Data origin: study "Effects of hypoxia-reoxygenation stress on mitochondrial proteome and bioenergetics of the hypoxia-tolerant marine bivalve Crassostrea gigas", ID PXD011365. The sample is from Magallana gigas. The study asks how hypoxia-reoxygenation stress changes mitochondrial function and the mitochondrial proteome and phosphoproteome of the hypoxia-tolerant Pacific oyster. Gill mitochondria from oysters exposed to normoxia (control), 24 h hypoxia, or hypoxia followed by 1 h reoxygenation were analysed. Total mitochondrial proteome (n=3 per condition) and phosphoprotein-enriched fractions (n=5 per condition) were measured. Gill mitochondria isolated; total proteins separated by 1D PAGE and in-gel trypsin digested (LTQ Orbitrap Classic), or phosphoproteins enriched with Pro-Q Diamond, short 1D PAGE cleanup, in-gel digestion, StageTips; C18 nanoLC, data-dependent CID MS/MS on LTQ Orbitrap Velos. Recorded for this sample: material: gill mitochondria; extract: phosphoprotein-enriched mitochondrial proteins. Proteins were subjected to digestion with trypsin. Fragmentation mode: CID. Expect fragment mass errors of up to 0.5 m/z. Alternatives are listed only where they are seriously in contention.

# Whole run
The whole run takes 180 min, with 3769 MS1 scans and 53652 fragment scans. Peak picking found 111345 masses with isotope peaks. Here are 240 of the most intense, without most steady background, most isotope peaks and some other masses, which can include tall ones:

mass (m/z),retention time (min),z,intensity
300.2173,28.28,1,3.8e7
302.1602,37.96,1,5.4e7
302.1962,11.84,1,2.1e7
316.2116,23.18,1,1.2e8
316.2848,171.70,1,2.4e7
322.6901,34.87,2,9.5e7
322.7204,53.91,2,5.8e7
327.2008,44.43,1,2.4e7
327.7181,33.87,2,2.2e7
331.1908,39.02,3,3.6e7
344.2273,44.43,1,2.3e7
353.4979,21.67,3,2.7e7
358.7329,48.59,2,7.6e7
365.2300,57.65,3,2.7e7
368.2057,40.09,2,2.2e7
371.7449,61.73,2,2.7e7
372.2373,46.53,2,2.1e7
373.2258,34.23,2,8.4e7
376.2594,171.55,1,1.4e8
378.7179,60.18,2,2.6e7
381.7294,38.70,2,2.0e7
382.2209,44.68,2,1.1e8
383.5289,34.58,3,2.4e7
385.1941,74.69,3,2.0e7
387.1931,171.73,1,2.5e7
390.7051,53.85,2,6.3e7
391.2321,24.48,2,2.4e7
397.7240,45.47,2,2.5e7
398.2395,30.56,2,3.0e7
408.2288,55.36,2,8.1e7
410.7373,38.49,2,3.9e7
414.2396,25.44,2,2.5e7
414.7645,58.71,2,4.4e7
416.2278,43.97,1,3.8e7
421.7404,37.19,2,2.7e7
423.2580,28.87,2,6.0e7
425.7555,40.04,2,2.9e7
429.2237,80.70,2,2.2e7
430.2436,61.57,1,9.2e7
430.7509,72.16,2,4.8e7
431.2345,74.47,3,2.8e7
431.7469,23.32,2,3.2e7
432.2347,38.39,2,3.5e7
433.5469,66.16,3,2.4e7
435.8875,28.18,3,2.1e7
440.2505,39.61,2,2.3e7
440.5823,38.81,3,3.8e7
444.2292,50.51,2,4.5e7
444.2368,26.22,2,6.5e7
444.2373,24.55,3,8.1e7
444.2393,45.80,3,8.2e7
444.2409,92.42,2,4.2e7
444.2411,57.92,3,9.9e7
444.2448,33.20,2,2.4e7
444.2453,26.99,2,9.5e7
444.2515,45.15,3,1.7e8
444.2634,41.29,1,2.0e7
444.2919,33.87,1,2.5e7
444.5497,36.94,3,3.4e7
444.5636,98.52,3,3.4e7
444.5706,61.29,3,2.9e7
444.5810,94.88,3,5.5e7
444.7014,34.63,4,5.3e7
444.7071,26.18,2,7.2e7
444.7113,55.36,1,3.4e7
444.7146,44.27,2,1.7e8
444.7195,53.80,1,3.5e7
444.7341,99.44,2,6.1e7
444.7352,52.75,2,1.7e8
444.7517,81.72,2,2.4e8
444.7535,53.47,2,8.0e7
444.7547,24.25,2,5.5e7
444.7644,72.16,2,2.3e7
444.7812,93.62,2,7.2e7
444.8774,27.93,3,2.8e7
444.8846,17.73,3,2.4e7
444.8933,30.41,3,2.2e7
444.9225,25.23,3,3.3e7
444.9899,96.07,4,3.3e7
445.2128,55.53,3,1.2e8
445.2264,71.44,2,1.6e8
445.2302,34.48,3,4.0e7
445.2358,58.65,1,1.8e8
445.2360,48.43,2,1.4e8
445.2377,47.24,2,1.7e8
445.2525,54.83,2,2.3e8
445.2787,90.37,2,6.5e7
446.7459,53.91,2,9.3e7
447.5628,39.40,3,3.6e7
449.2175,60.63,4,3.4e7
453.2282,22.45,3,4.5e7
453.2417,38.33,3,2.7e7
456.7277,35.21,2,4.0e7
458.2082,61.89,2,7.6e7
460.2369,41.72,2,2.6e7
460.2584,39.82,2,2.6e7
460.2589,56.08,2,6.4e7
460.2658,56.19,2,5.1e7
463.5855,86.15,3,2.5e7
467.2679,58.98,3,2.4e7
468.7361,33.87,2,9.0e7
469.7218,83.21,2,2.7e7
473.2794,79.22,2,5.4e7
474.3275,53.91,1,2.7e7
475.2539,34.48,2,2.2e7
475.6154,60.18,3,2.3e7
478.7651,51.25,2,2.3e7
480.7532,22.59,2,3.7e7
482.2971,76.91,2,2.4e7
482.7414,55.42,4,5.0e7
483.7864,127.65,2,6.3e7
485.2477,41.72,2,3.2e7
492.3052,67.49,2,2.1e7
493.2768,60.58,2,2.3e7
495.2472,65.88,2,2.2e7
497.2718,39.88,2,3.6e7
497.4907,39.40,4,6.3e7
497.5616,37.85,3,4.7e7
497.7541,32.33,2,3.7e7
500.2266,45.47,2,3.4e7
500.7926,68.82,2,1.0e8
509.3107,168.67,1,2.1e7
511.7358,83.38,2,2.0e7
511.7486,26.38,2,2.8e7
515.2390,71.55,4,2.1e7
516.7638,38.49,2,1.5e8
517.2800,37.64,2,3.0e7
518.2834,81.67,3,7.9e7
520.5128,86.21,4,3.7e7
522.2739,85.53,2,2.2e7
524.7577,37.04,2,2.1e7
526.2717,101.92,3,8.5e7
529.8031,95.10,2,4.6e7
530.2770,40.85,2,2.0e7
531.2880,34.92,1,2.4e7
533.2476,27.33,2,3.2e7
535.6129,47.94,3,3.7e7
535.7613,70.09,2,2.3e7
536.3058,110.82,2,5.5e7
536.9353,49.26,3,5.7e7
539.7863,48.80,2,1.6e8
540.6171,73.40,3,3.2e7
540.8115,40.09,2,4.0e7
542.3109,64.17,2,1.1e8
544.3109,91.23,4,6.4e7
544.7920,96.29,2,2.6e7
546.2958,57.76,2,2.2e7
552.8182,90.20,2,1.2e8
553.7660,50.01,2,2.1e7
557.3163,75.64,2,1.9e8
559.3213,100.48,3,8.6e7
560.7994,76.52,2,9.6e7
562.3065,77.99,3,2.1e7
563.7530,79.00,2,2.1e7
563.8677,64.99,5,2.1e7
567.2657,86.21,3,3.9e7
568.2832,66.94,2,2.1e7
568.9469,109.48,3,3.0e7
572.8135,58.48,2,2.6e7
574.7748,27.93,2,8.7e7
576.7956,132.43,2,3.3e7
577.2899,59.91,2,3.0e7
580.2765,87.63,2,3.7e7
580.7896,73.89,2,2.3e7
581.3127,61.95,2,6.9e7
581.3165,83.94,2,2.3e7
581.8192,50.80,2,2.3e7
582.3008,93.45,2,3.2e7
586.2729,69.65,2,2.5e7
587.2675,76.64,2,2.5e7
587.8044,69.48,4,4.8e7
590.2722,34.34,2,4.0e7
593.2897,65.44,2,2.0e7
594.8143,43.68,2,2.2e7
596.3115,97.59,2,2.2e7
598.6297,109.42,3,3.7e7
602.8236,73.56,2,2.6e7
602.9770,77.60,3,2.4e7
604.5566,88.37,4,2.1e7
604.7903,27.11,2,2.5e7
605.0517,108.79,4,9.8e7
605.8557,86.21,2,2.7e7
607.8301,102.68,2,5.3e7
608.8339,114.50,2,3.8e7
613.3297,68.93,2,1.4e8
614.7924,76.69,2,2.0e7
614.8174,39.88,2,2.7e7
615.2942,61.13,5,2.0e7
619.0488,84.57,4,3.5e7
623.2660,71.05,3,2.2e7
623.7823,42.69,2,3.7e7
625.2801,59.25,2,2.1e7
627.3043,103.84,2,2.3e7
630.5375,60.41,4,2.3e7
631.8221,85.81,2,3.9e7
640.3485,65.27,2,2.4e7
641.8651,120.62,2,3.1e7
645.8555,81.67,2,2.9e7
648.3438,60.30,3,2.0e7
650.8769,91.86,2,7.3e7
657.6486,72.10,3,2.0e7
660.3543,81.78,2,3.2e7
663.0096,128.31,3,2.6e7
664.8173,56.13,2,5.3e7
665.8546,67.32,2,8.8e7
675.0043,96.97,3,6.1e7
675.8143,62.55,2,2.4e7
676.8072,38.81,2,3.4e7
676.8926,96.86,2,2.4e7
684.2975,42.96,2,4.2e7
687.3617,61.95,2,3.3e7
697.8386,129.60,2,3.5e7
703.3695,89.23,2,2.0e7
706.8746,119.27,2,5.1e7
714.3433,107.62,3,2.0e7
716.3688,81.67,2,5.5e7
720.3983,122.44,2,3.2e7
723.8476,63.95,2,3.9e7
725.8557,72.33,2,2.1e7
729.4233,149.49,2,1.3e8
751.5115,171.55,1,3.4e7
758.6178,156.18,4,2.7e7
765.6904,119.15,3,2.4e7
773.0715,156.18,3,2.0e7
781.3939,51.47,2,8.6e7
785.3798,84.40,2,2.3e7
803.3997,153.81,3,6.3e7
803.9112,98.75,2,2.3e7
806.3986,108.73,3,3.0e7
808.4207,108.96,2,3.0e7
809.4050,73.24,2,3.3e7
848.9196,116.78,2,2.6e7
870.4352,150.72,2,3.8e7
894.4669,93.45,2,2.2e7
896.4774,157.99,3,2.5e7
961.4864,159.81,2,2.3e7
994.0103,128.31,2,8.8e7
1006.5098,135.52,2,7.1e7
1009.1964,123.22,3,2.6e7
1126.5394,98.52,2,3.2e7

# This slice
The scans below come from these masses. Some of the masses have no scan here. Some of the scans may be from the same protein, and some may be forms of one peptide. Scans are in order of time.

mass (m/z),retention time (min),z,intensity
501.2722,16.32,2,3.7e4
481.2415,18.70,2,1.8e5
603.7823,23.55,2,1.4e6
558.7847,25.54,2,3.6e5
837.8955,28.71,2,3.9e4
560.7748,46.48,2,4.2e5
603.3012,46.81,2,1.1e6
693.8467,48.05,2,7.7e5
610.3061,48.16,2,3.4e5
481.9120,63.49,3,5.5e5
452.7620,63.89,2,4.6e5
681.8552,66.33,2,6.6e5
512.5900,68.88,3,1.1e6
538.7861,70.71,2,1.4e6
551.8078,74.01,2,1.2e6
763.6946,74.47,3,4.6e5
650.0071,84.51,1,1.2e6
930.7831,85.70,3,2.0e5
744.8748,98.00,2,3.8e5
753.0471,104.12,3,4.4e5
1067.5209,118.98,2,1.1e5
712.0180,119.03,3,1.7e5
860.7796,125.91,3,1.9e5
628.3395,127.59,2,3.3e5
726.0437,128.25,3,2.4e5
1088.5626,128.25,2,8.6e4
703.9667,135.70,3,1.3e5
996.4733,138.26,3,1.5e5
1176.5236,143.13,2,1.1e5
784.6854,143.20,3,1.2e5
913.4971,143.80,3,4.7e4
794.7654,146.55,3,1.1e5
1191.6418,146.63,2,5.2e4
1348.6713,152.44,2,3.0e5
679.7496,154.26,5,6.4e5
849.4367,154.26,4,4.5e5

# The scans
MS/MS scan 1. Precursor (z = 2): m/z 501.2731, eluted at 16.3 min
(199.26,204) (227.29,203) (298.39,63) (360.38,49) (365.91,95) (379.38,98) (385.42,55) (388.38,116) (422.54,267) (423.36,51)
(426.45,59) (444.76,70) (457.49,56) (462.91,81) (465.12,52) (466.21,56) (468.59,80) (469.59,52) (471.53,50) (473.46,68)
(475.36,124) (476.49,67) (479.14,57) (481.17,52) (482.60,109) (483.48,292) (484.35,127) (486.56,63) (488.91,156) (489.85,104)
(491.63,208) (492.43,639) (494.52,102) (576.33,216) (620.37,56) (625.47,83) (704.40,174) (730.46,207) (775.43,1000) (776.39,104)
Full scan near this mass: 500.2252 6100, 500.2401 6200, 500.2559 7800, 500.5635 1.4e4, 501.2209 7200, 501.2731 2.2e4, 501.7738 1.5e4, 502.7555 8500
Interpretation: IIAQTDQGR
Match confidence: 99%
Protein: B box-type domain-containing protein (A0A8W8IX09, Magallana gigas)
Annotated peaks:
a2: 199.26
b2: 227.29
b3: 298.39
y3: 360.38
y7-H2O++: 379.38
y7++: 388.38
b4: 426.45
y8++: 444.76
y4: 475.36
precursor-H2O++: 492.43
y5: 576.33
b6-NH3: 625.47
y6: 704.40
y7: 775.43
y7 13C: 776.39

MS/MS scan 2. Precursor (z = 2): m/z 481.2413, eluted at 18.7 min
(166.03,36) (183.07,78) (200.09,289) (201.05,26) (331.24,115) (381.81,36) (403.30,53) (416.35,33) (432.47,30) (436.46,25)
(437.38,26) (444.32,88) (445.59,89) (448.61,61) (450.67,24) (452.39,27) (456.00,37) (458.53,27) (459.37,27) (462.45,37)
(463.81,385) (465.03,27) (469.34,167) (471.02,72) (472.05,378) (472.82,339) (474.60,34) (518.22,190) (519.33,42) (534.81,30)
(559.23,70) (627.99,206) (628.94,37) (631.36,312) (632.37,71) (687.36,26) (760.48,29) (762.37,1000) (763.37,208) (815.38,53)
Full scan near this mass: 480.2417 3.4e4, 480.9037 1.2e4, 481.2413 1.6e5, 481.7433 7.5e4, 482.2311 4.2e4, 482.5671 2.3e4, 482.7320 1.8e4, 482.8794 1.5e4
Interpretation: AQMLDQQK
Match confidence: 99%
Protein: Mitochondrial import receptor subunit TOM22 homolog (A0A8W8M4Y0, Magallana gigas)
Annotated peaks:
b2-NH3: 183.07
b2: 200.09
b3: 331.24
y6++: 381.81
y3: 403.30
b4: 444.32
y7++: 445.59
precursor-H2O++: 472.05
y4: 518.22
y4 13C: 519.33
b5: 559.23
y5: 631.36
y5 13C: 632.37
b6: 687.36
y6: 762.37
y6 13C: 763.37
b7: 815.38

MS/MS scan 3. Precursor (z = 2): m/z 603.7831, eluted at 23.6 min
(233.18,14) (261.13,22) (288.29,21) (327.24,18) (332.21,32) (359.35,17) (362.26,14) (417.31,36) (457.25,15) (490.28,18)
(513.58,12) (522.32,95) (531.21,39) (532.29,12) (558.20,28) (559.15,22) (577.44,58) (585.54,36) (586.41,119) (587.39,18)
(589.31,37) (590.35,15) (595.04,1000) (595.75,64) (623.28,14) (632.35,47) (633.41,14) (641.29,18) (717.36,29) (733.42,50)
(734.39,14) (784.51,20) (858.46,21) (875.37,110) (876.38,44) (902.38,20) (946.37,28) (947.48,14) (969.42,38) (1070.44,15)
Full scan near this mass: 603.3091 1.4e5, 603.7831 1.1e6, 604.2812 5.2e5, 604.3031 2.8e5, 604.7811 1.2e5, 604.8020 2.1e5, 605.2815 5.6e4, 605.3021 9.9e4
Interpretation: QTDETTNELR
Match confidence: 99%
Protein: a variant or close relative of Uncharacterized protein (CGI_10023968, K1QG73, Magallana gigas)
Annotated peaks:
y2: 288.29
y3: 417.31
b5-NH3: 558.20
precursor-H2O++: 595.04
y5: 632.35
y5 13C: 633.41
y6: 733.42
y6 13C: 734.39

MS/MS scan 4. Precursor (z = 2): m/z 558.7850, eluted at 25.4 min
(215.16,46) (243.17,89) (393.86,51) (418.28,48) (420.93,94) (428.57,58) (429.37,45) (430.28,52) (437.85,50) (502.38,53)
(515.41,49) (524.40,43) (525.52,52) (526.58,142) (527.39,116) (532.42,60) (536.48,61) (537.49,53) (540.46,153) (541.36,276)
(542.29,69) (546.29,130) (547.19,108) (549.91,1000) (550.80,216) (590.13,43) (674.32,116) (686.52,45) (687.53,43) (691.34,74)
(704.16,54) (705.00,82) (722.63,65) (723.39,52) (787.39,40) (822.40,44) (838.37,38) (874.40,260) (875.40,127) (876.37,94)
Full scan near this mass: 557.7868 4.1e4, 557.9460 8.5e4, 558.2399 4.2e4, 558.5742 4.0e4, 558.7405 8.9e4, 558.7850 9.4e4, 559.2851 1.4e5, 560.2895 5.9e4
Interpretation: IESLQQENR
Match confidence: 99%
Protein: Coiled-coil domain-containing protein 6 (CGI_10018613, K1QUY9, Magallana gigas)
Annotated peaks:
a2: 215.16
b2: 243.17
y3: 418.28
y7++: 437.85
y8++: 502.38
y4: 546.29
precursor-H2O++: 549.91
y5: 674.32
y6: 787.39
y7: 874.40
y7 13C: 875.40

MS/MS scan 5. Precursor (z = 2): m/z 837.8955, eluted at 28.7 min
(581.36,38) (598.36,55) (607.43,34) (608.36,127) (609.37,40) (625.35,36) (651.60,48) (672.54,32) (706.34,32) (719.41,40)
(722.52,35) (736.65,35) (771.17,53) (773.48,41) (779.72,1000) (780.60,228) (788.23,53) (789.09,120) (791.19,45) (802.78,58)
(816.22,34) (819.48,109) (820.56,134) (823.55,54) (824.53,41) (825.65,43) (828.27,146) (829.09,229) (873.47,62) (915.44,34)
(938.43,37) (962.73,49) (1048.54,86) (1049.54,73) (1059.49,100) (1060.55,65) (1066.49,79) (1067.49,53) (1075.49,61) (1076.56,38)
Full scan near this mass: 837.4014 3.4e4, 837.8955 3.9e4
Interpretation: NSENAVSVHQPYNSK with an M+1 precursor
Match confidence: 85%
Protein: Acyl-CoA dehydrogenase family member 9, mitochondrial (A0A8W8LL99, Magallana gigas)
Annotated peaks:
b6-NH3: 598.36
y5: 608.36
y5 13C: 609.37
y6-NH3: 719.41
precursor-H2O++: 828.27
y7: 873.47
b9: 938.43
b10-H2O: 1048.54
y9: 1059.49
y9 13C: 1060.55
b10: 1066.49
b10 13C: 1067.49

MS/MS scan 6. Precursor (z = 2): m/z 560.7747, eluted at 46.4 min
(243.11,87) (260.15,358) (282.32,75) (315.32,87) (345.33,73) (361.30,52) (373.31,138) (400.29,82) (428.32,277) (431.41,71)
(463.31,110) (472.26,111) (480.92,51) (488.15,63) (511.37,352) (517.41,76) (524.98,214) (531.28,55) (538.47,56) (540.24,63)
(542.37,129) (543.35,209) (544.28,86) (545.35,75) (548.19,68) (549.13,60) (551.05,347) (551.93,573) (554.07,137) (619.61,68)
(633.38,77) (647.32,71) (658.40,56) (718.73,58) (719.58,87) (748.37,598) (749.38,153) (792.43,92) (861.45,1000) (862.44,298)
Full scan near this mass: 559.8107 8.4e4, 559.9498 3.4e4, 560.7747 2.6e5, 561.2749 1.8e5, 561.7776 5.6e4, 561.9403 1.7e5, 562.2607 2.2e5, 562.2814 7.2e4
Interpretation: VC[Carbamidomethyl]LN[Deamidated]GINSSR
Match confidence: 99%
Protein: 28S ribosomal protein S11, mitochondrial (A0A8W8HLG9, Magallana gigas)
Annotated peaks:
b2-NH3: 243.11
b2: 260.15
a3: 345.33
b3: 373.31
y8++: 431.41
y4: 463.31
b4: 488.15
y9++: 511.37
precursor-H2O++: 551.93
y6: 633.38
b6: 658.40
y7: 748.37
y7 13C: 749.38
y8: 861.45
y8 13C: 862.44

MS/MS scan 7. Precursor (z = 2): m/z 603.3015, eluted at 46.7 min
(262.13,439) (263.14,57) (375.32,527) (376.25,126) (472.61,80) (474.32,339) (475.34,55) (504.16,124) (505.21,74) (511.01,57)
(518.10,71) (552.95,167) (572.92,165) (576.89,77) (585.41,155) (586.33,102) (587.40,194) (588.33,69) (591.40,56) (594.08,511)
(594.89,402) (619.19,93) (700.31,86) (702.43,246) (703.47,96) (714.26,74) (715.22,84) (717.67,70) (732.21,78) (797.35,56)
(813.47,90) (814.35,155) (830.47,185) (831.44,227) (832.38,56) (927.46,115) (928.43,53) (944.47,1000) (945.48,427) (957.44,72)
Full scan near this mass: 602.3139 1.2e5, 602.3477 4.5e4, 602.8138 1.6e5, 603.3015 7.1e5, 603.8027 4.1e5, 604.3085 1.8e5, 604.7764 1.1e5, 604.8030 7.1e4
Interpretation: TC[Carbamidomethyl]NQDLVLSR
Match confidence: 99%
Protein: Sema domain-containing protein (A0A8W8HS29, Magallana gigas)
Annotated peaks:
y2 or b2: 262.13
y3: 375.32
y4: 474.32
y4 13C: 475.34
b4: 504.16
y9++: 552.95
y5: 587.40
y5 13C: 588.33
precursor-H2O++: 594.08
b5: 619.19
y6: 702.43
y6 13C: 703.47
b6-H2O: 714.26
b6-NH3: 715.22
b6: 732.21
y7-NH3: 813.47
b7-NH3: 814.35
y7: 830.47
b7: 831.44
b7 13C: 832.38
b8-NH3 or y8-NH3: 927.46
y8 or b8: 944.47

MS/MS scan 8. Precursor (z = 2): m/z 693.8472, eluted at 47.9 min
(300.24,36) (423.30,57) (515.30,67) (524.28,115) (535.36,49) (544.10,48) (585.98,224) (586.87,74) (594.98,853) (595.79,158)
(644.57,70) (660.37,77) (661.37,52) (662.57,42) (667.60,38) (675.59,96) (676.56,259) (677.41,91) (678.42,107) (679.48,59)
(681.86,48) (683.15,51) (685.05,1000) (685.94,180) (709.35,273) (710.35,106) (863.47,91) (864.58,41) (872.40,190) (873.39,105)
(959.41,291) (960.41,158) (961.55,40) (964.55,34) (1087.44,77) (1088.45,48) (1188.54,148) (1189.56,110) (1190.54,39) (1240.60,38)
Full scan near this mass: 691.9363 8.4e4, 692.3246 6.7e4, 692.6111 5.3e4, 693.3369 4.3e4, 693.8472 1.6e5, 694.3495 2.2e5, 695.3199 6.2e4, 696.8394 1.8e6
Interpretation: VVTQSYGQTFEK
Match confidence: 99%
Protein: FAD dependent oxidoreductase domain-containing protein (A0A8W8IA05, Magallana gigas)
Annotated peaks:
b3: 300.24
y3: 423.30
b5: 515.30
y4: 524.28
y9-H2O++: 535.36
y10-H2O++: 585.98
y10++: 594.98
y11++: 644.57
b6-H2O: 660.37
b6: 678.42
b6 13C: 679.48
precursor-H2O++: 685.05
y6: 709.35
y6 13C: 710.35
b8: 863.47
b8 13C: 864.58
y7: 872.40
y7 13C: 873.39
y8: 959.41
y8 13C: 960.41
b9: 964.55
y9: 1087.44
y9 13C: 1088.45
y10: 1188.54
y10 13C: 1189.56
b11: 1240.60

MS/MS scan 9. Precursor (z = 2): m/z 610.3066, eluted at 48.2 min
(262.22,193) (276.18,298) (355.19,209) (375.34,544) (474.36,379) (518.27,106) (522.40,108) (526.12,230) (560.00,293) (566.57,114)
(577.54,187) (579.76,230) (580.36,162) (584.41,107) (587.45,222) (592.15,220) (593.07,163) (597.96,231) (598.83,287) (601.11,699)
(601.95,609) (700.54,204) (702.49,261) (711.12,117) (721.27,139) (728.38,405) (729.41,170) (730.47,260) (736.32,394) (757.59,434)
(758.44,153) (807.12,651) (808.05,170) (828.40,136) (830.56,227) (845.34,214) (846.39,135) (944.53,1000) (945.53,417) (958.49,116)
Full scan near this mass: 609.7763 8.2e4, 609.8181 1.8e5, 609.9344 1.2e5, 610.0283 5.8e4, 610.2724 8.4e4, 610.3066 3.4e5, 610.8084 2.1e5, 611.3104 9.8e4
Compared with scan 7, this peptide measures about 14.01 Da heavier. The peaks in common include scan 7's y3, y4, y5, y6 and y7. Moved by the same mass, divided by the ion's charge: scan 7's b4 to 518.27, b7 to 845.34, y9++ to 560.00.
Interpretation: TC[Propionamide]NQDLVLSR
Match confidence: 90%
Protein: Sema domain-containing protein (A0A8W8HS29, Magallana gigas)
Annotated peaks:
y2: 262.22
b2: 276.18
y3: 375.34
y4: 474.36
b4: 518.27
y9++: 560.00
y5: 587.45
precursor-H2O++: 601.11
y6: 702.49
b6-H2O: 728.38
b6-H2O 13C: 729.41
b7-NH3: 828.40
y7: 830.56
b7: 845.34
b7 13C: 846.39
y8: 944.53
y8 13C: 945.53
b8: 958.49

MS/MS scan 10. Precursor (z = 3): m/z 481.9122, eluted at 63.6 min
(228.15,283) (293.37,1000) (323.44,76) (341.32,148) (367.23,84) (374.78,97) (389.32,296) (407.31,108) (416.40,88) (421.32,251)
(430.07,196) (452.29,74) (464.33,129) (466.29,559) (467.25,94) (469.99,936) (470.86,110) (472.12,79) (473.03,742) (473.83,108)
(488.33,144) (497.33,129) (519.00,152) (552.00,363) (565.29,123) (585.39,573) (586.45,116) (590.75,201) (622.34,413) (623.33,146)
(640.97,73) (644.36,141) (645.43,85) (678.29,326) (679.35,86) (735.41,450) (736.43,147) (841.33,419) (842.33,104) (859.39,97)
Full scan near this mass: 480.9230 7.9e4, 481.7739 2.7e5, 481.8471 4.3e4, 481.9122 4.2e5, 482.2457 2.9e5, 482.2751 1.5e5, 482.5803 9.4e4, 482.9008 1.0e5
Interpretation: ESGHGIDYPVTIR
Match confidence: 90%
Protein: FAD dependent oxidoreductase domain-containing protein (A0A8W8IA05, Magallana gigas)
Annotated peaks:
y5++: 293.37
y6++: 374.78
y3: 389.32
b8-H2O++: 421.32
b8++: 430.07
b9-H2O++: 469.99
y4: 488.33
y5: 585.39
y5 13C: 586.45
b8: 859.39

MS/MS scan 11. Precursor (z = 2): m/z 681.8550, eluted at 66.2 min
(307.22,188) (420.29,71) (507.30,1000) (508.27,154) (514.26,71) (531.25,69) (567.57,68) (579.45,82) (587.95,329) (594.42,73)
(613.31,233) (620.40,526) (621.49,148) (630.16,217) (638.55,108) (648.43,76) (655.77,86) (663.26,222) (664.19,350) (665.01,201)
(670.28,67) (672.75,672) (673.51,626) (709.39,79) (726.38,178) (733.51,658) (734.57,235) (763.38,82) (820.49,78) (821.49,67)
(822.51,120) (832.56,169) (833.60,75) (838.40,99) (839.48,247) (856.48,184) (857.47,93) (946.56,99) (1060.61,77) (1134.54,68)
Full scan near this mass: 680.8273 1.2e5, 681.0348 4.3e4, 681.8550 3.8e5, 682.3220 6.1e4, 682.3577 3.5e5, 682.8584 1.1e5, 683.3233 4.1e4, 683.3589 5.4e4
Interpretation: STNNNVIISLC[Carbamidomethyl]K
Match confidence: 99%
Protein: 28S ribosomal protein S11, mitochondrial (A0A8W8HLG9, Magallana gigas)
Annotated peaks:
y2: 307.22
y3: 420.29
y4: 507.30
y4 13C: 508.27
b5-NH3: 514.26
b5: 531.25
y10++: 587.95
b6-NH3: 613.31
y5: 620.40
y5 13C: 621.49
y11++: 638.55
precursor-H2O++: 672.75
b7-NH3: 726.38
y6: 733.51
y6 13C: 734.57
y7: 832.56
y7 13C: 833.60
b8-H2O: 838.40
b8-NH3: 839.48
b8: 856.48
b8 13C: 857.47
y8: 946.56
y9: 1060.61

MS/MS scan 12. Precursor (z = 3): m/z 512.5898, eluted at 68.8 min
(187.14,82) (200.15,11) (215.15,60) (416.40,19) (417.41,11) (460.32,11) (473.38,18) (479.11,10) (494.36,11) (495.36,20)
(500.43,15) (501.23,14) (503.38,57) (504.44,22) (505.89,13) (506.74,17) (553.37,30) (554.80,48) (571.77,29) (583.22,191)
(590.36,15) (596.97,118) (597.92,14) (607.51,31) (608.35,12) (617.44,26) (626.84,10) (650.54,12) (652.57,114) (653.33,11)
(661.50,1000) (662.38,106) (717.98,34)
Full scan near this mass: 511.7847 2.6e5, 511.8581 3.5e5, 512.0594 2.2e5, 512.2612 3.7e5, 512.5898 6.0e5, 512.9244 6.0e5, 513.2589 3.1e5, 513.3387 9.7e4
Interpretation: TLESWSDDEVKVK
Match confidence: 99%
Protein: Amine oxidase domain-containing protein (A0A8W8NMS1, Magallana gigas)
Annotated peaks:
a2: 187.14
b2: 215.15
y9++: 553.37
y10++: 596.97
b5: 617.44
y11-H2O++: 652.57
y11++: 661.50
y12++: 717.98

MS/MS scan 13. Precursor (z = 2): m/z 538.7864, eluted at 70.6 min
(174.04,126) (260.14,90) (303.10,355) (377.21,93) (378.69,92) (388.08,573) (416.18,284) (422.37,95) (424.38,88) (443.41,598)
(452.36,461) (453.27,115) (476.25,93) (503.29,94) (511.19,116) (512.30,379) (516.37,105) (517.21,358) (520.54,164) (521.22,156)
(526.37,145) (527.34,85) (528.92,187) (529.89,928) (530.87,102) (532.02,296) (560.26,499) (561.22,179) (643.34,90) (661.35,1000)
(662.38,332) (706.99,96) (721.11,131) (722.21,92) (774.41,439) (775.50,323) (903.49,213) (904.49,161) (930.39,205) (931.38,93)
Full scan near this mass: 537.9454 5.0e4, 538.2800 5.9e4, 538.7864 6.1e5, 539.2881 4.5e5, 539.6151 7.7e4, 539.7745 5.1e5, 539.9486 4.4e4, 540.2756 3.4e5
Interpretation: [Acetyl]-MELTGDKLK
Match confidence: 99%
Protein: Mitochondrial import receptor subunit TOM22 homolog (A0A8W8M4Y0, Magallana gigas)
Annotated peaks:
b1: 174.04
y2: 260.14
b2: 303.10
b3: 416.18
y8++: 452.36
y4: 503.29
b4: 517.21
precursor-H2O++: 529.89
y5: 560.26
y5 13C: 561.22
y6-H2O: 643.34
y6: 661.35
y6 13C: 662.38
y7: 774.41
y8: 903.49
b8: 930.39
b8 13C: 931.38

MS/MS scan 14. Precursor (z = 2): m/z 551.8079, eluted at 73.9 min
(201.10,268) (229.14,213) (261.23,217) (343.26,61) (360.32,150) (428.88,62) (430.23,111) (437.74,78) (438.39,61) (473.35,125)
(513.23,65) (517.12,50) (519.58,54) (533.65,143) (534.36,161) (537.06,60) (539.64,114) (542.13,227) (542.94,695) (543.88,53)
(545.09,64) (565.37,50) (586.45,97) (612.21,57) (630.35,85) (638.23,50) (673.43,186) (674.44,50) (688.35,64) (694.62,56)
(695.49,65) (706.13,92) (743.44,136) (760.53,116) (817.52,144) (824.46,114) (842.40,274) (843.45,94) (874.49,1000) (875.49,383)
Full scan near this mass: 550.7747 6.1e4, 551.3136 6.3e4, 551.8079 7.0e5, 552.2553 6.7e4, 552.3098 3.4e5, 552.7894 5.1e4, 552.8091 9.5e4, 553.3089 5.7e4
Interpretation: DLGGSSLLVNK
Match confidence: 99%
Protein: Sema domain-containing protein (A0A8W8HS29, Magallana gigas)
Annotated peaks:
a2: 201.10
b2: 229.14
y2: 261.23
y3: 360.32
y9-H2O++: 428.88
b5: 430.23
y9++: 437.74
y4: 473.35
precursor-H2O++: 542.94
y5: 586.45
b7-H2O: 612.21
b7: 630.35
y6: 673.43
y6 13C: 674.44
b8: 743.44
y7: 760.53
y8: 817.52
b9-H2O: 824.46
b9: 842.40
b9 13C: 843.45
y9: 874.49
y9 13C: 875.49

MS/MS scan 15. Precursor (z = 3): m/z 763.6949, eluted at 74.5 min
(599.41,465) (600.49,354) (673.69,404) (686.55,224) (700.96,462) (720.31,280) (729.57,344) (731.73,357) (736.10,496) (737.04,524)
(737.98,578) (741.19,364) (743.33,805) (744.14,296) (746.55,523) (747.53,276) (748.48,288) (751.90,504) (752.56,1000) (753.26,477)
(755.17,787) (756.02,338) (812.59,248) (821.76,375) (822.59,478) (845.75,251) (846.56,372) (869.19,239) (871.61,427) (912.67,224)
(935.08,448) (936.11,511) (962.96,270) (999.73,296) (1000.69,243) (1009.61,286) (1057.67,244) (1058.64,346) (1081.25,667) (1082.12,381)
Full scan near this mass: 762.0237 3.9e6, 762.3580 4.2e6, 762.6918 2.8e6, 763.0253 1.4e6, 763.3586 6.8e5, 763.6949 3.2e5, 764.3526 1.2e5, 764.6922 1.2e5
Interpretation: KYEDIC[Carbamidomethyl]PSTHN[Deamidated]MNVPLVDR
Match confidence: 85%
Protein: Translation initiation factor 5A C-terminal domain-containing protein (A0A8W8KDB1, Magallana gigas)
Annotated peaks:
y5: 599.41
b11++: 673.69
y13++: 741.19
y7: 812.59
b14++: 845.75
y16++: 935.08
y17++: 999.73
y18++: 1081.25

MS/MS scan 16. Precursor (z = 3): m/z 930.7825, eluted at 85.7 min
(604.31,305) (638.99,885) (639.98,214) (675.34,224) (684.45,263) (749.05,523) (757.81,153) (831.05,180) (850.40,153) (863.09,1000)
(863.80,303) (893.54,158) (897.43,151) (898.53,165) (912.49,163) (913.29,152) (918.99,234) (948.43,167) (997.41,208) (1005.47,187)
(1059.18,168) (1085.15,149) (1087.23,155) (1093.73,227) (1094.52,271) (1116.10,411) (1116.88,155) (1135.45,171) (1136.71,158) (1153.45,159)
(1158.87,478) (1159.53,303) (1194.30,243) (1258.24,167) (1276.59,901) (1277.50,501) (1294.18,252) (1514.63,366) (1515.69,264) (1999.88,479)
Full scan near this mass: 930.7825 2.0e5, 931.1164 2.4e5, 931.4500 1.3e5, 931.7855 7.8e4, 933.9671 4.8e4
Interpretation: LATGEHVAAFC[Propionamide]LTEPSSGSDAASIQTR
Match confidence: 35%
Protein: Acyl-CoA dehydrogenase family member 9, mitochondrial (A0A8W8LL99, Magallana gigas), if the peptide is right
Annotated peaks:
y5: 604.31
y13++: 638.99
y6: 675.34
b13-H2O++: 684.45
b14-H2O++: 749.05
b14++: 757.81
b9: 850.40
b17++: 893.54
y17++: 897.43
y9: 948.43
b10 or y19-H2O++: 997.41
y10: 1005.47
b22-H2O++: 1085.15
b22++: 1093.73
b11-H2O: 1153.45
b24++: 1194.30
b25++: 1258.24
y13: 1276.59
y13 13C: 1277.50
b14: 1514.63
b14 13C: 1515.69

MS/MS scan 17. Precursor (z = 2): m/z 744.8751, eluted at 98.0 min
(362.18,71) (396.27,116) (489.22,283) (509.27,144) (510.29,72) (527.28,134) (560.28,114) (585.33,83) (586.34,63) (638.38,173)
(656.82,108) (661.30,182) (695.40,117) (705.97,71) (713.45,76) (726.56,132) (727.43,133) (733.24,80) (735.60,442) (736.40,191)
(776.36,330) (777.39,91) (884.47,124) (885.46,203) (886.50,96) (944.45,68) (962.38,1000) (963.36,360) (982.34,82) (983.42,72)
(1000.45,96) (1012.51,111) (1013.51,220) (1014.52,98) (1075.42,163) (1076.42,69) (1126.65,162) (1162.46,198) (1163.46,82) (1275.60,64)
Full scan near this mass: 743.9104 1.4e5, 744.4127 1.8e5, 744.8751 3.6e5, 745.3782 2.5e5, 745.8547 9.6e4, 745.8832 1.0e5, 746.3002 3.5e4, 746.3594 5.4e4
Interpretation: VNLSIWDTAGQER
Match confidence: 99%
Protein: Ras-related protein Rab-21 (CGI_10008385, K1PDE3, Magallana gigas)
Annotated peaks:
b4-H2O: 396.27
y4: 489.22
b5-H2O: 509.27
b5: 527.28
y5: 560.28
y11++: 638.38
y6: 661.30
y12++ or b6-H2O: 695.40
b6: 713.45
precursor-H2O++: 735.60
y7: 776.36
y7 13C: 777.39
y8-H2O: 944.45
y8: 962.38
y8 13C: 963.36
b9: 1000.45
y9: 1075.42
y9 13C: 1076.42
y10: 1162.46
y10 13C: 1163.46
y11: 1275.60

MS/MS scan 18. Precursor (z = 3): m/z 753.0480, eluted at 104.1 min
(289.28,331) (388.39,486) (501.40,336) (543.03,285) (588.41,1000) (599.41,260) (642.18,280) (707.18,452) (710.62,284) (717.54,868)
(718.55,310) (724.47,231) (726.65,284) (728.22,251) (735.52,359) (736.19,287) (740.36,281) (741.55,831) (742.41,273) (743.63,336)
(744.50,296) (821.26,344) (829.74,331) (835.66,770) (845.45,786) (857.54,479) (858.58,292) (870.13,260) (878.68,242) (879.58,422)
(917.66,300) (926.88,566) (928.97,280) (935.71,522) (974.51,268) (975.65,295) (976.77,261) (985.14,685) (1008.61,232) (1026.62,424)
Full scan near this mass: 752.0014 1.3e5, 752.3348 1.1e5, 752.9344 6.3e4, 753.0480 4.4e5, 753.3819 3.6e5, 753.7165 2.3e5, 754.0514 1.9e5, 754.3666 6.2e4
Interpretation: EKVELENALEQEQESLVNR
Match confidence: 99%
Protein: Coiled-coil domain-containing protein 6 (CGI_10018613, K1QUY9, Magallana gigas)
Annotated peaks:
y2: 289.28
y3: 388.39
y4: 501.40
y9-H2O++: 543.03
y5: 588.41
b5: 599.41
b12++: 707.18
y6: 717.54
y6 13C: 718.55
y14++: 829.74
b14++: 835.66
y7: 845.45
b15-H2O++: 870.13
b16++: 935.71
y8: 974.51
b17++: 985.14
b9-H2O: 1008.61
b9: 1026.62

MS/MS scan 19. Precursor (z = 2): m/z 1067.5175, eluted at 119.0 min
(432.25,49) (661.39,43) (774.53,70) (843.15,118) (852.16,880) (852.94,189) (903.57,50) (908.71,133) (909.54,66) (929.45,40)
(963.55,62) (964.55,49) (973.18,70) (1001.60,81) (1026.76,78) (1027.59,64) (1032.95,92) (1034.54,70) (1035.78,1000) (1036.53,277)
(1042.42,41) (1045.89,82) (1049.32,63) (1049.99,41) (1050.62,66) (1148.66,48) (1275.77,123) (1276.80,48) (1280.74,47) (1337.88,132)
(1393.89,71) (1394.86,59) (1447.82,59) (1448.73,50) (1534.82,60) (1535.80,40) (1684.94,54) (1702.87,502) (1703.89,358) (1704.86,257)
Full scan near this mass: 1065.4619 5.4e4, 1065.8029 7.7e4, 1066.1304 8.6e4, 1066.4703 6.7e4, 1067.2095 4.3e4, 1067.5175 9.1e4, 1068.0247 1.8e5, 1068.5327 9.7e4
Compared with scan 13, this peptide measures about 1057.46 Da heavier. Recurring here: that scan's y6, y7 and y8.
Interpretation: [Acetyl]-M[Oxidation]EIPASGDQIMELTGDKLK
Match confidence: 90%
Protein: Mitochondrial import receptor subunit TOM22 homolog (A0A8W8M4Y0, Magallana gigas)
Annotated peaks:
b3: 432.25
y6: 661.39
y7: 774.53
y16-H2O++: 843.15
y16++: 852.16
y8: 903.57
y17++: 908.71
y18++: 973.18
y9: 1034.54
y11: 1275.77
y11 13C: 1276.80
y13: 1447.82
y13 13C: 1448.73
y14: 1534.82
y14 13C: 1535.80
y16-H2O: 1684.94
y16: 1702.87
y16 13C: 1703.89

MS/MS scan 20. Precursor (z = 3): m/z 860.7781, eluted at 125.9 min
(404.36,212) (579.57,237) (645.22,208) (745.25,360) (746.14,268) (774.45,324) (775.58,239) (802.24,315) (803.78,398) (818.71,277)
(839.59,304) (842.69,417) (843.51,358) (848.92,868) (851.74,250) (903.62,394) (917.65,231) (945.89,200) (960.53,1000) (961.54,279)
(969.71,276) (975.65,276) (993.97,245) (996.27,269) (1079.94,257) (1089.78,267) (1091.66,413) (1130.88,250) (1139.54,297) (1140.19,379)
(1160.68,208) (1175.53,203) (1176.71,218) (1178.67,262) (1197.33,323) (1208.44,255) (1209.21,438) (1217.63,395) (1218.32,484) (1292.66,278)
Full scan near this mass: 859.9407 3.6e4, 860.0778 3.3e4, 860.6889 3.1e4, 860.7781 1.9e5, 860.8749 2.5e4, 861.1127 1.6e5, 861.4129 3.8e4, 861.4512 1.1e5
Interpretation: FEKGETIAVTVLNSMGEEQITGVK
Match confidence: 99%
Protein: Translation initiation factor 5A C-terminal domain-containing protein (A0A8W8KDB1, Magallana gigas)
Annotated peaks:
y4: 404.36
b12++ or y6: 645.22
b14++: 745.25
y7: 774.45
y15++: 803.78
b16++: 839.59
y8: 903.62
y9: 960.53
y9 13C: 961.54
b9: 975.65
y10: 1091.66
b21-H2O++: 1130.88
b21++: 1139.54
y11-H2O: 1160.68
b11: 1175.53
y11: 1178.67
b23++ or y23++: 1217.63
y12: 1292.66

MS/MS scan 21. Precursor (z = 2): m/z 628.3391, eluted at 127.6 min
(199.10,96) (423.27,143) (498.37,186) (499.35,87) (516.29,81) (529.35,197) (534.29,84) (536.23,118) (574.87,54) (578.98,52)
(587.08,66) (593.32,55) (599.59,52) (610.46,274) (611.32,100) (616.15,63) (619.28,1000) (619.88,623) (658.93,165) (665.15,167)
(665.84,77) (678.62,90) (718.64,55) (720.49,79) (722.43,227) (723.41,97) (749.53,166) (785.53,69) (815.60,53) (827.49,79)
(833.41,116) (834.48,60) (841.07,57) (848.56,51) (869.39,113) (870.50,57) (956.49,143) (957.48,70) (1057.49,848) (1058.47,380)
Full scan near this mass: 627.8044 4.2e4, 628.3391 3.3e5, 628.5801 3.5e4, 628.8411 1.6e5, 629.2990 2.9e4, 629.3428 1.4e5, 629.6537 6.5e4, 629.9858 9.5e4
Interpretation: VVTSFWIFEK
Match confidence: 99%
Protein: Uncharacterized protein (CGI_10023968, K1QG73, Magallana gigas)
Annotated peaks:
b2: 199.10
y3: 423.27
b5-H2O: 516.29
y8++: 529.35
b5: 534.29
y4: 536.23
y9++: 578.98
precursor-H2O++: 619.28
b6: 720.49
y5: 722.43
y5 13C: 723.41
b7: 833.41
b7 13C: 834.48
y6: 869.39
y6 13C: 870.50
y7: 956.49
y7 13C: 957.48
y8: 1057.49
y8 13C: 1058.47

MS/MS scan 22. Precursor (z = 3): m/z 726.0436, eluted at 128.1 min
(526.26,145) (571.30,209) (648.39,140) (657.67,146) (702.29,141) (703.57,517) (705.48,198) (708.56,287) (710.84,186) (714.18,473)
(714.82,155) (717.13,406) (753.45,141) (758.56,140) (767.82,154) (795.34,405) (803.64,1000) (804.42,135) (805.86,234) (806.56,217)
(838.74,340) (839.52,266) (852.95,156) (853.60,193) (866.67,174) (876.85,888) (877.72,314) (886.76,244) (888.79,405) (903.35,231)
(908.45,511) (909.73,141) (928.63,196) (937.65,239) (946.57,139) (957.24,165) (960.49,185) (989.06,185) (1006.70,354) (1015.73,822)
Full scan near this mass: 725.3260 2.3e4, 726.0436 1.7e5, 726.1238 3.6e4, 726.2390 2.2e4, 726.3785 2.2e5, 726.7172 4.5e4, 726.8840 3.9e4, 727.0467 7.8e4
Against scan 20, the neutral mass is about 404.20 Da lighter. The peaks in common include that scan's y8, y9 and y15++. Shifted by that mass, divided by the ion's charge: that scan's b9 to 571.30 (b6 here), b21++ to 937.65 (b18++ here).
Interpretation: GETIAVTVLNSMGEEQITGVK
Match confidence: 90%
Protein: Translation initiation factor 5A C-terminal domain-containing protein (A0A8W8KDB1, Magallana gigas)
Annotated peaks:
b6: 571.30
y13++: 703.57
y15++: 803.64
y16++: 852.95
y17++: 888.79
y8: 903.35
b18-H2O++: 928.63
b18++: 937.65
y9: 960.49
b20-H2O++: 1006.70
b20++: 1015.73

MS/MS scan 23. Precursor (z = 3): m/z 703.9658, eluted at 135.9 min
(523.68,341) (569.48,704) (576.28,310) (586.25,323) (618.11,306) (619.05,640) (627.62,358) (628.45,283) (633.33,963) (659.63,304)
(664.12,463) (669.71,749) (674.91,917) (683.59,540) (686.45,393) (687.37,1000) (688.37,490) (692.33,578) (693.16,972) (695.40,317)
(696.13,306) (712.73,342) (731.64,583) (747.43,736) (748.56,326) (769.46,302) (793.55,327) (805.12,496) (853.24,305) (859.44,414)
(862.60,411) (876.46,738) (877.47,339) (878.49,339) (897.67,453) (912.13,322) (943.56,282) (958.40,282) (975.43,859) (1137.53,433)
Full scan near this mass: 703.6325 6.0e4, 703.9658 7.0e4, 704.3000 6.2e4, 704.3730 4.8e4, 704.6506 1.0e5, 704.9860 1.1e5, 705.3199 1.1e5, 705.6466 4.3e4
Interpretation: none found

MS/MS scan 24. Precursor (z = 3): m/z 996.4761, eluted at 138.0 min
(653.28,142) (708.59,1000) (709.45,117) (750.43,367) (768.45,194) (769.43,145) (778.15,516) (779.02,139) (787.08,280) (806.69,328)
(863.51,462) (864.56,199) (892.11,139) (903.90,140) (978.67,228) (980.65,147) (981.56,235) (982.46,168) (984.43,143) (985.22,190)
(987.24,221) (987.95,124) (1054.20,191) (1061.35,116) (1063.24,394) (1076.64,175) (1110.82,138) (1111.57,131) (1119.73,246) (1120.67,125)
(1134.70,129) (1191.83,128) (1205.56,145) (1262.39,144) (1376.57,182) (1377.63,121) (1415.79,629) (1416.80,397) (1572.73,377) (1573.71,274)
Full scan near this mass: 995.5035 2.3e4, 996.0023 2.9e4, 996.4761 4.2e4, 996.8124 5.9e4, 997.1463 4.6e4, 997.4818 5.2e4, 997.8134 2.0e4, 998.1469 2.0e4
Interpretation: none found

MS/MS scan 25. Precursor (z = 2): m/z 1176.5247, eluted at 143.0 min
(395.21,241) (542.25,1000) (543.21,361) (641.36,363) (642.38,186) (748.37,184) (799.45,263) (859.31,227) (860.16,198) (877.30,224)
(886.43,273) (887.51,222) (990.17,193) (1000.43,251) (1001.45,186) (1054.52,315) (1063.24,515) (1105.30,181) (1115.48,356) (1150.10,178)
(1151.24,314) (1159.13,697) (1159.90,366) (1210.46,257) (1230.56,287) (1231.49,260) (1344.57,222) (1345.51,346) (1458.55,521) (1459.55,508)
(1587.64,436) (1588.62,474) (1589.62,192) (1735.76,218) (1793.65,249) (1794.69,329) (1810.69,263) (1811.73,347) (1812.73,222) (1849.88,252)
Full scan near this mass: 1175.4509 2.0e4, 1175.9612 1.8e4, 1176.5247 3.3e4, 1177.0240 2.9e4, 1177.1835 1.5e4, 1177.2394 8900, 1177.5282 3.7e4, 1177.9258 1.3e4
Interpretation: NLFENFENNDDNSSAVFTFK
Match confidence: 99%
Protein: Uncharacterized protein (CGI_10023968, K1QG73, Magallana gigas)
Annotated peaks:
y3: 395.21
y4: 542.25
y4 13C: 543.21
y5: 641.36
y5 13C: 642.38
b6-NH3: 748.37
y7: 799.45
b7-NH3: 877.30
y8: 886.43
y9: 1000.43
y9 13C: 1001.45
y18++: 1063.24
b9-NH3: 1105.30
y10: 1115.48
y11: 1230.56
y11 13C: 1231.49
y12: 1344.57
y13: 1458.55
y13 13C: 1459.55
y14: 1587.64
y14 13C: 1588.62
b16-NH3: 1793.65
b16-NH3 13C: 1794.69
b16: 1810.69
b16 13C: 1811.73

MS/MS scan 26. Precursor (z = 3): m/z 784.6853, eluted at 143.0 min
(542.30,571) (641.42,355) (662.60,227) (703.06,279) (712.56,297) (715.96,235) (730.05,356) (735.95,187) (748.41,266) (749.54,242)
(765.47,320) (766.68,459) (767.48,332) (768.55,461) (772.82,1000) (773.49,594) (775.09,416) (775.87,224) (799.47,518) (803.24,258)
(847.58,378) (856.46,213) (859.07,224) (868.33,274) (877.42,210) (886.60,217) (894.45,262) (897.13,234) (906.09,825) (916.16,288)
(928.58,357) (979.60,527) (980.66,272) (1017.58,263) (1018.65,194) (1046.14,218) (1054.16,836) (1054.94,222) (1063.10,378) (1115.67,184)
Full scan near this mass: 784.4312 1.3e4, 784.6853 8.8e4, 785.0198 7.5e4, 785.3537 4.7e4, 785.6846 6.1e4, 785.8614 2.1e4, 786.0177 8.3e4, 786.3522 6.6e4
Same neutral mass as scan 25, in a different charge state and at about the same time. Recurring here: that scan's y4, y5, y7, y8, y10 and y18++.
Interpretation: NLFENFENNDDNSSAVFTFK
Match confidence: 99%
Protein: Uncharacterized protein (CGI_10023968, K1QG73, Magallana gigas)
Annotated peaks:
y4: 542.30
y5: 641.42
y6: 712.56
y13++: 730.05
b6-NH3: 748.41
b6: 765.47
b13-H2O++: 768.55
y7: 799.47
b15-H2O++: 847.58
b15++: 856.46
y15-H2O++: 859.07
b7-NH3: 877.42
y8: 886.60
b7: 894.45
b16-H2O++: 897.13
b16++: 906.09
b17++: 979.60
y18++: 1063.10
y10: 1115.67

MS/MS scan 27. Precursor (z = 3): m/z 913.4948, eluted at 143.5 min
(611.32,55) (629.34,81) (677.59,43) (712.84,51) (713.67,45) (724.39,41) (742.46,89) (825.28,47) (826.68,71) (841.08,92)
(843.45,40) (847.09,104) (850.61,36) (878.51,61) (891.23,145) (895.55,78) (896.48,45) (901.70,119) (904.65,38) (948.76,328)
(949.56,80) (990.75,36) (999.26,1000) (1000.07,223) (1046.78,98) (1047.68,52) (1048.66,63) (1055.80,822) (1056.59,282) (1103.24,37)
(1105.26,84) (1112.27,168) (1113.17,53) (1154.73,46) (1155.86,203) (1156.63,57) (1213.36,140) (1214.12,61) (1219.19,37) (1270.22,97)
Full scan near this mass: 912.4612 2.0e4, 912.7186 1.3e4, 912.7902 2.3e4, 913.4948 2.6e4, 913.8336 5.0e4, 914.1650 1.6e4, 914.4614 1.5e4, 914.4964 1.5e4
Interpretation: AELDSLLTDEQVASAPVLVLGNKIDK
Match confidence: 90%
Protein: small monomeric GTPase (A0A8W8IAP8, Magallana gigas)
Annotated peaks:
b6-H2O: 611.32
b6: 629.34
y13++: 677.59
b7-H2O: 724.39
b7: 742.46
y16++: 826.68
b8: 843.45
y24+++: 847.09
y17++: 891.23
y18++: 948.76
y19++: 999.26
y20-H2O++: 1046.78
y20++: 1055.80
y21++: 1112.27
y22++: 1155.86
y23++: 1213.36

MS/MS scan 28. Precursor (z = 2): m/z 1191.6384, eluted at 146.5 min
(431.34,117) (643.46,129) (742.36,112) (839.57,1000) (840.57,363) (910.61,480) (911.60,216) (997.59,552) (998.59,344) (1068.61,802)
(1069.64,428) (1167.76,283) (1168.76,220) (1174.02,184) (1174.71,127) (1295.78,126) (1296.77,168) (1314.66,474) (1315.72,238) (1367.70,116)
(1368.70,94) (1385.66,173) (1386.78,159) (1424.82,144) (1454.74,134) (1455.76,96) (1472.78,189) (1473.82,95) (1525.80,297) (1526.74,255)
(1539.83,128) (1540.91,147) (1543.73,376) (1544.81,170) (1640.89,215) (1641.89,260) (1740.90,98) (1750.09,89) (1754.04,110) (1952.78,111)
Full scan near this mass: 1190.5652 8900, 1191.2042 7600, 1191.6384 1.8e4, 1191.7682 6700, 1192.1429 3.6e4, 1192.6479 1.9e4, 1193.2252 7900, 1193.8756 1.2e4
Interpretation: AELDSLLTDEQVASAPVLVLGNK
Match confidence: 99%
Protein: small monomeric GTPase (A0A8W8IAP8, Magallana gigas)
Annotated peaks:
y4: 431.34
y6: 643.46
b7 or y7: 742.36
y8: 839.57
y8 13C: 840.57
y9: 910.61
y9 13C: 911.60
y10: 997.59
y10 13C: 998.59
y11: 1068.61
y11 13C: 1069.64
y12: 1167.76
y12 13C: 1168.76
y13: 1295.78
b12-H2O: 1296.77
b12: 1314.66
b12 13C: 1315.72
b13-H2O: 1367.70
b13: 1385.66
b13 13C: 1386.78
y14: 1424.82
b14-H2O: 1454.74
b14-H2O 13C: 1455.76
b14: 1472.78
b14 13C: 1473.82
b15-H2O: 1525.80
y15: 1539.83
y15 13C: 1540.91
b15: 1543.73
b15 13C: 1544.81
y16: 1640.89
y16 13C: 1641.89
y17: 1754.04

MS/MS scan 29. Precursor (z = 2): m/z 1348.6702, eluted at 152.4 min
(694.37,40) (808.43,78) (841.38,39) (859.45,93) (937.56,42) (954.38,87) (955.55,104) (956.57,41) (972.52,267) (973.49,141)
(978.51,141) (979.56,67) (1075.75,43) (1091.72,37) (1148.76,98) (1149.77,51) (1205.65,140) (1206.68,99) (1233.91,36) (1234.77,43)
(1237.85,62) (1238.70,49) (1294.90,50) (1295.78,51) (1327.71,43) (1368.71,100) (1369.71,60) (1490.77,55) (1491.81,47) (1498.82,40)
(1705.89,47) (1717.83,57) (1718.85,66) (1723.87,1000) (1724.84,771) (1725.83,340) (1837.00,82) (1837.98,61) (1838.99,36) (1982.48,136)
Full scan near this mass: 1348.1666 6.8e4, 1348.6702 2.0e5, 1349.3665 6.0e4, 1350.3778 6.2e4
Interpretation: DLGLFGQQIPEEYGGLGLNATEFAR with an M+1 precursor
Match confidence: 90%
Protein: Acyl-CoA dehydrogenase family member 9, mitochondrial (A0A8W8LL99, Magallana gigas)
Annotated peaks:
y6: 694.37
y7: 808.43
b8-H2O: 841.38
b8: 859.45
b9-H2O: 954.38
b9-NH3: 955.55
b9-NH3 13C: 956.57
b9: 972.52
b9 13C: 973.49
y9: 978.51
y9 13C: 979.56
y20++: 1075.75
y10: 1091.72
y11: 1148.76
y11 13C: 1149.77
y12: 1205.65
y12 13C: 1206.68
b12: 1327.71
y13: 1368.71
y13 13C: 1369.71
b13: 1490.77
b13 13C: 1491.81
y16-H2O: 1705.89
b16: 1717.83
b16 13C: 1718.85
y16: 1723.87
y16 13C: 1724.84
y17: 1837.00
y17 13C: 1837.98

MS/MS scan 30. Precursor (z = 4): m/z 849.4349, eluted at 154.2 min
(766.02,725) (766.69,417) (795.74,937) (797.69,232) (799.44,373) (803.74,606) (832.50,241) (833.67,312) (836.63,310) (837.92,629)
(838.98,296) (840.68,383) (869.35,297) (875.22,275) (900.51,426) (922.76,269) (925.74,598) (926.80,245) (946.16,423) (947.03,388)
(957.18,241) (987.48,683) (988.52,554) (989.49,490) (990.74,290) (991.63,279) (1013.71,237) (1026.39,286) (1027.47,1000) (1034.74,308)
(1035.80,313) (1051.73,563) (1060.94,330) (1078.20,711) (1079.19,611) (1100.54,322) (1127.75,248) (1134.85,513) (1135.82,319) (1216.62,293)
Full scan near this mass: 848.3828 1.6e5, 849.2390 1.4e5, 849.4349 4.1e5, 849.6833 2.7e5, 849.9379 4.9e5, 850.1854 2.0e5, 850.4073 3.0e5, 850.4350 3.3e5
Interpretation: TDVDKTILAGLLSSHNALSDKDLSTYMFNPK
Match confidence: 99%
Protein: Amine oxidase domain-containing protein (A0A8W8NMS1, Magallana gigas)
Annotated peaks:
y6: 799.44
b16++: 833.67
y7: 900.51
y16++: 922.76
b18++: 925.74
y8: 987.48
b20++ or y18-NH3++: 1026.39
y28+++: 1027.47
y18++: 1034.74
y19++: 1078.20
y9: 1100.54
b11: 1127.75
y20++: 1134.85

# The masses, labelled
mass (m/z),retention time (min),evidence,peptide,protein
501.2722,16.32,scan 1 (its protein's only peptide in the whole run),IIAQTDQGR,B box-type domain-containing protein (A0A8W8IX09) (rests on one peptide)
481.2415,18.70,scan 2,AQMLDQQK,Mitochondrial import receptor subunit TOM22 homolog (A0A8W8M4Y0)
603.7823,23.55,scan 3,QTDETTNELR,a variant or close relative of Uncharacterized protein (K1QG73)
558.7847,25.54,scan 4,IESLQQENR,Coiled-coil domain-containing protein 6 (K1QUY9)
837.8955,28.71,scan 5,NSENAVSVHQPYNSK with an M+1 precursor,"Acyl-CoA dehydrogenase family member 9, mitochondrial (A0A8W8LL99)"
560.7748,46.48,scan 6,VC[Carbamidomethyl]LN[Deamidated]GINSSR,"28S ribosomal protein S11, mitochondrial (A0A8W8HLG9)"
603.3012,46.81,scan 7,TC[Carbamidomethyl]NQDLVLSR,Sema domain-containing protein (A0A8W8HS29)
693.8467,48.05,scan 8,VVTQSYGQTFEK,FAD dependent oxidoreductase domain-containing protein (A0A8W8IA05)
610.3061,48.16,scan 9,TC[Propionamide]NQDLVLSR,Sema domain-containing protein (A0A8W8HS29)
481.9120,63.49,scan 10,ESGHGIDYPVTIR,FAD dependent oxidoreductase domain-containing protein (A0A8W8IA05)
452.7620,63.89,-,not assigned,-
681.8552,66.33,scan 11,STNNNVIISLC[Carbamidomethyl]K,"28S ribosomal protein S11, mitochondrial (A0A8W8HLG9)"
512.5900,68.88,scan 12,TLESWSDDEVKVK,Amine oxidase domain-containing protein (A0A8W8NMS1)
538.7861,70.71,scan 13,[Acetyl]-MELTGDKLK,Mitochondrial import receptor subunit TOM22 homolog (A0A8W8M4Y0)
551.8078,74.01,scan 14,DLGGSSLLVNK,Sema domain-containing protein (A0A8W8HS29)
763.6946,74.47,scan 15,KYEDIC[Carbamidomethyl]PSTHN[Deamidated]MNVPLVDR,Translation initiation factor 5A C-terminal domain-containing protein (A0A8W8KDB1)
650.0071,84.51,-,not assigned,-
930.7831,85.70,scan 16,LATGEHVAAFC[Propionamide]LTEPSSGSDAASIQTR (only a guess),"Acyl-CoA dehydrogenase family member 9, mitochondrial (A0A8W8LL99), if the peptide is right"
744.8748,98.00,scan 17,VNLSIWDTAGQER,Ras-related protein Rab-21 (K1PDE3)
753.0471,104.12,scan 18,EKVELENALEQEQESLVNR,Coiled-coil domain-containing protein 6 (K1QUY9)
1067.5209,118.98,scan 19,[Acetyl]-M[Oxidation]EIPASGDQIMELTGDKLK,Mitochondrial import receptor subunit TOM22 homolog (A0A8W8M4Y0)
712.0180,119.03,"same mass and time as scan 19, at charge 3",[Acetyl]-M[Oxidation]EIPASGDQIMELTGDKLK,Mitochondrial import receptor subunit TOM22 homolog (A0A8W8M4Y0)
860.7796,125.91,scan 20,FEKGETIAVTVLNSMGEEQITGVK,Translation initiation factor 5A C-terminal domain-containing protein (A0A8W8KDB1)
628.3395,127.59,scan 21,VVTSFWIFEK,Uncharacterized protein (K1QG73)
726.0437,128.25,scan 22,GETIAVTVLNSMGEEQITGVK,Translation initiation factor 5A C-terminal domain-containing protein (A0A8W8KDB1)
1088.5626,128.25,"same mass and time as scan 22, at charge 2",GETIAVTVLNSMGEEQITGVK,Translation initiation factor 5A C-terminal domain-containing protein (A0A8W8KDB1)
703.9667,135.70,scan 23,not assigned,-
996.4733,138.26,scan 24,not assigned,-
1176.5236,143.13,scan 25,NLFENFENNDDNSSAVFTFK,Uncharacterized protein (K1QG73)
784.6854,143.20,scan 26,NLFENFENNDDNSSAVFTFK,Uncharacterized protein (K1QG73)
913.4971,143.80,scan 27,AELDSLLTDEQVASAPVLVLGNKIDK,small monomeric GTPase (A0A8W8IAP8)
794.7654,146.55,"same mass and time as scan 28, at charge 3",AELDSLLTDEQVASAPVLVLGNK,small monomeric GTPase (A0A8W8IAP8)
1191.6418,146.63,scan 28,AELDSLLTDEQVASAPVLVLGNK,small monomeric GTPase (A0A8W8IAP8)
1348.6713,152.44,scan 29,DLGLFGQQIPEEYGGLGLNATEFAR with an M+1 precursor,"Acyl-CoA dehydrogenase family member 9, mitochondrial (A0A8W8LL99)"
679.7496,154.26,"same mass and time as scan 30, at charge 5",TDVDKTILAGLLSSHNALSDKDLSTYMFNPK,Amine oxidase domain-containing protein (A0A8W8NMS1)
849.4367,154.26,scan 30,TDVDKTILAGLLSSHNALSDKDLSTYMFNPK,Amine oxidase domain-containing protein (A0A8W8NMS1)

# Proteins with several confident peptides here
- Scans 2, 13 and 19: 3 peptides of Mitochondrial import receptor subunit TOM22 homolog (A0A8W8M4Y0, Magallana gigas). These scans cover residues 1-19 and 101-108 of its 152 residues.
- Scans 3, 21, 25 and 26: 3 peptides of Uncharacterized protein (CGI_10023968, K1QG73, Magallana gigas) or of its close relatives.
- Scans 4 and 18: 2 peptides of Coiled-coil domain-containing protein 6 (CGI_10018613, K1QUY9, Magallana gigas). These scans cover residues 36-44 and 171-189 of its 450 residues.
- Scans 5 and 29: 2 peptides of Acyl-CoA dehydrogenase family member 9, mitochondrial (A0A8W8LL99, Magallana gigas). These scans cover residues 134-158 and 513-527 of its 665 residues. Scan 16 may belong here too.
- Scans 6 and 11: 2 peptides of 28S ribosomal protein S11, mitochondrial (A0A8W8HLG9, Magallana gigas). These scans cover residues 81-92 and 140-149 of its 185 residues.
- Scans 7, 9 and 14: 2 peptides of Sema domain-containing protein (A0A8W8HS29, Magallana gigas). These scans cover residues 276-286 and 603-612 of its 694 residues.
- Scans 8 and 10: 2 peptides of FAD dependent oxidoreductase domain-containing protein (A0A8W8IA05, Magallana gigas). These scans cover residues 214-225 and 244-256 of its 970 residues.
- Scans 12 and 30: 2 peptides of Amine oxidase domain-containing protein (A0A8W8NMS1, Magallana gigas). These scans cover residues 179-209 and 379-391 of its 561 residues.
- Scans 15, 20 and 22: 3 peptides of Translation initiation factor 5A C-terminal domain-containing protein (A0A8W8KDB1, Magallana gigas). These scans cover residues 110-128 and 170-193 of its 196 residues.
- Scans 27 and 28: 2 peptides of small monomeric GTPase (A0A8W8IAP8, Magallana gigas). These scans cover residues 148-173 of its 233 residues.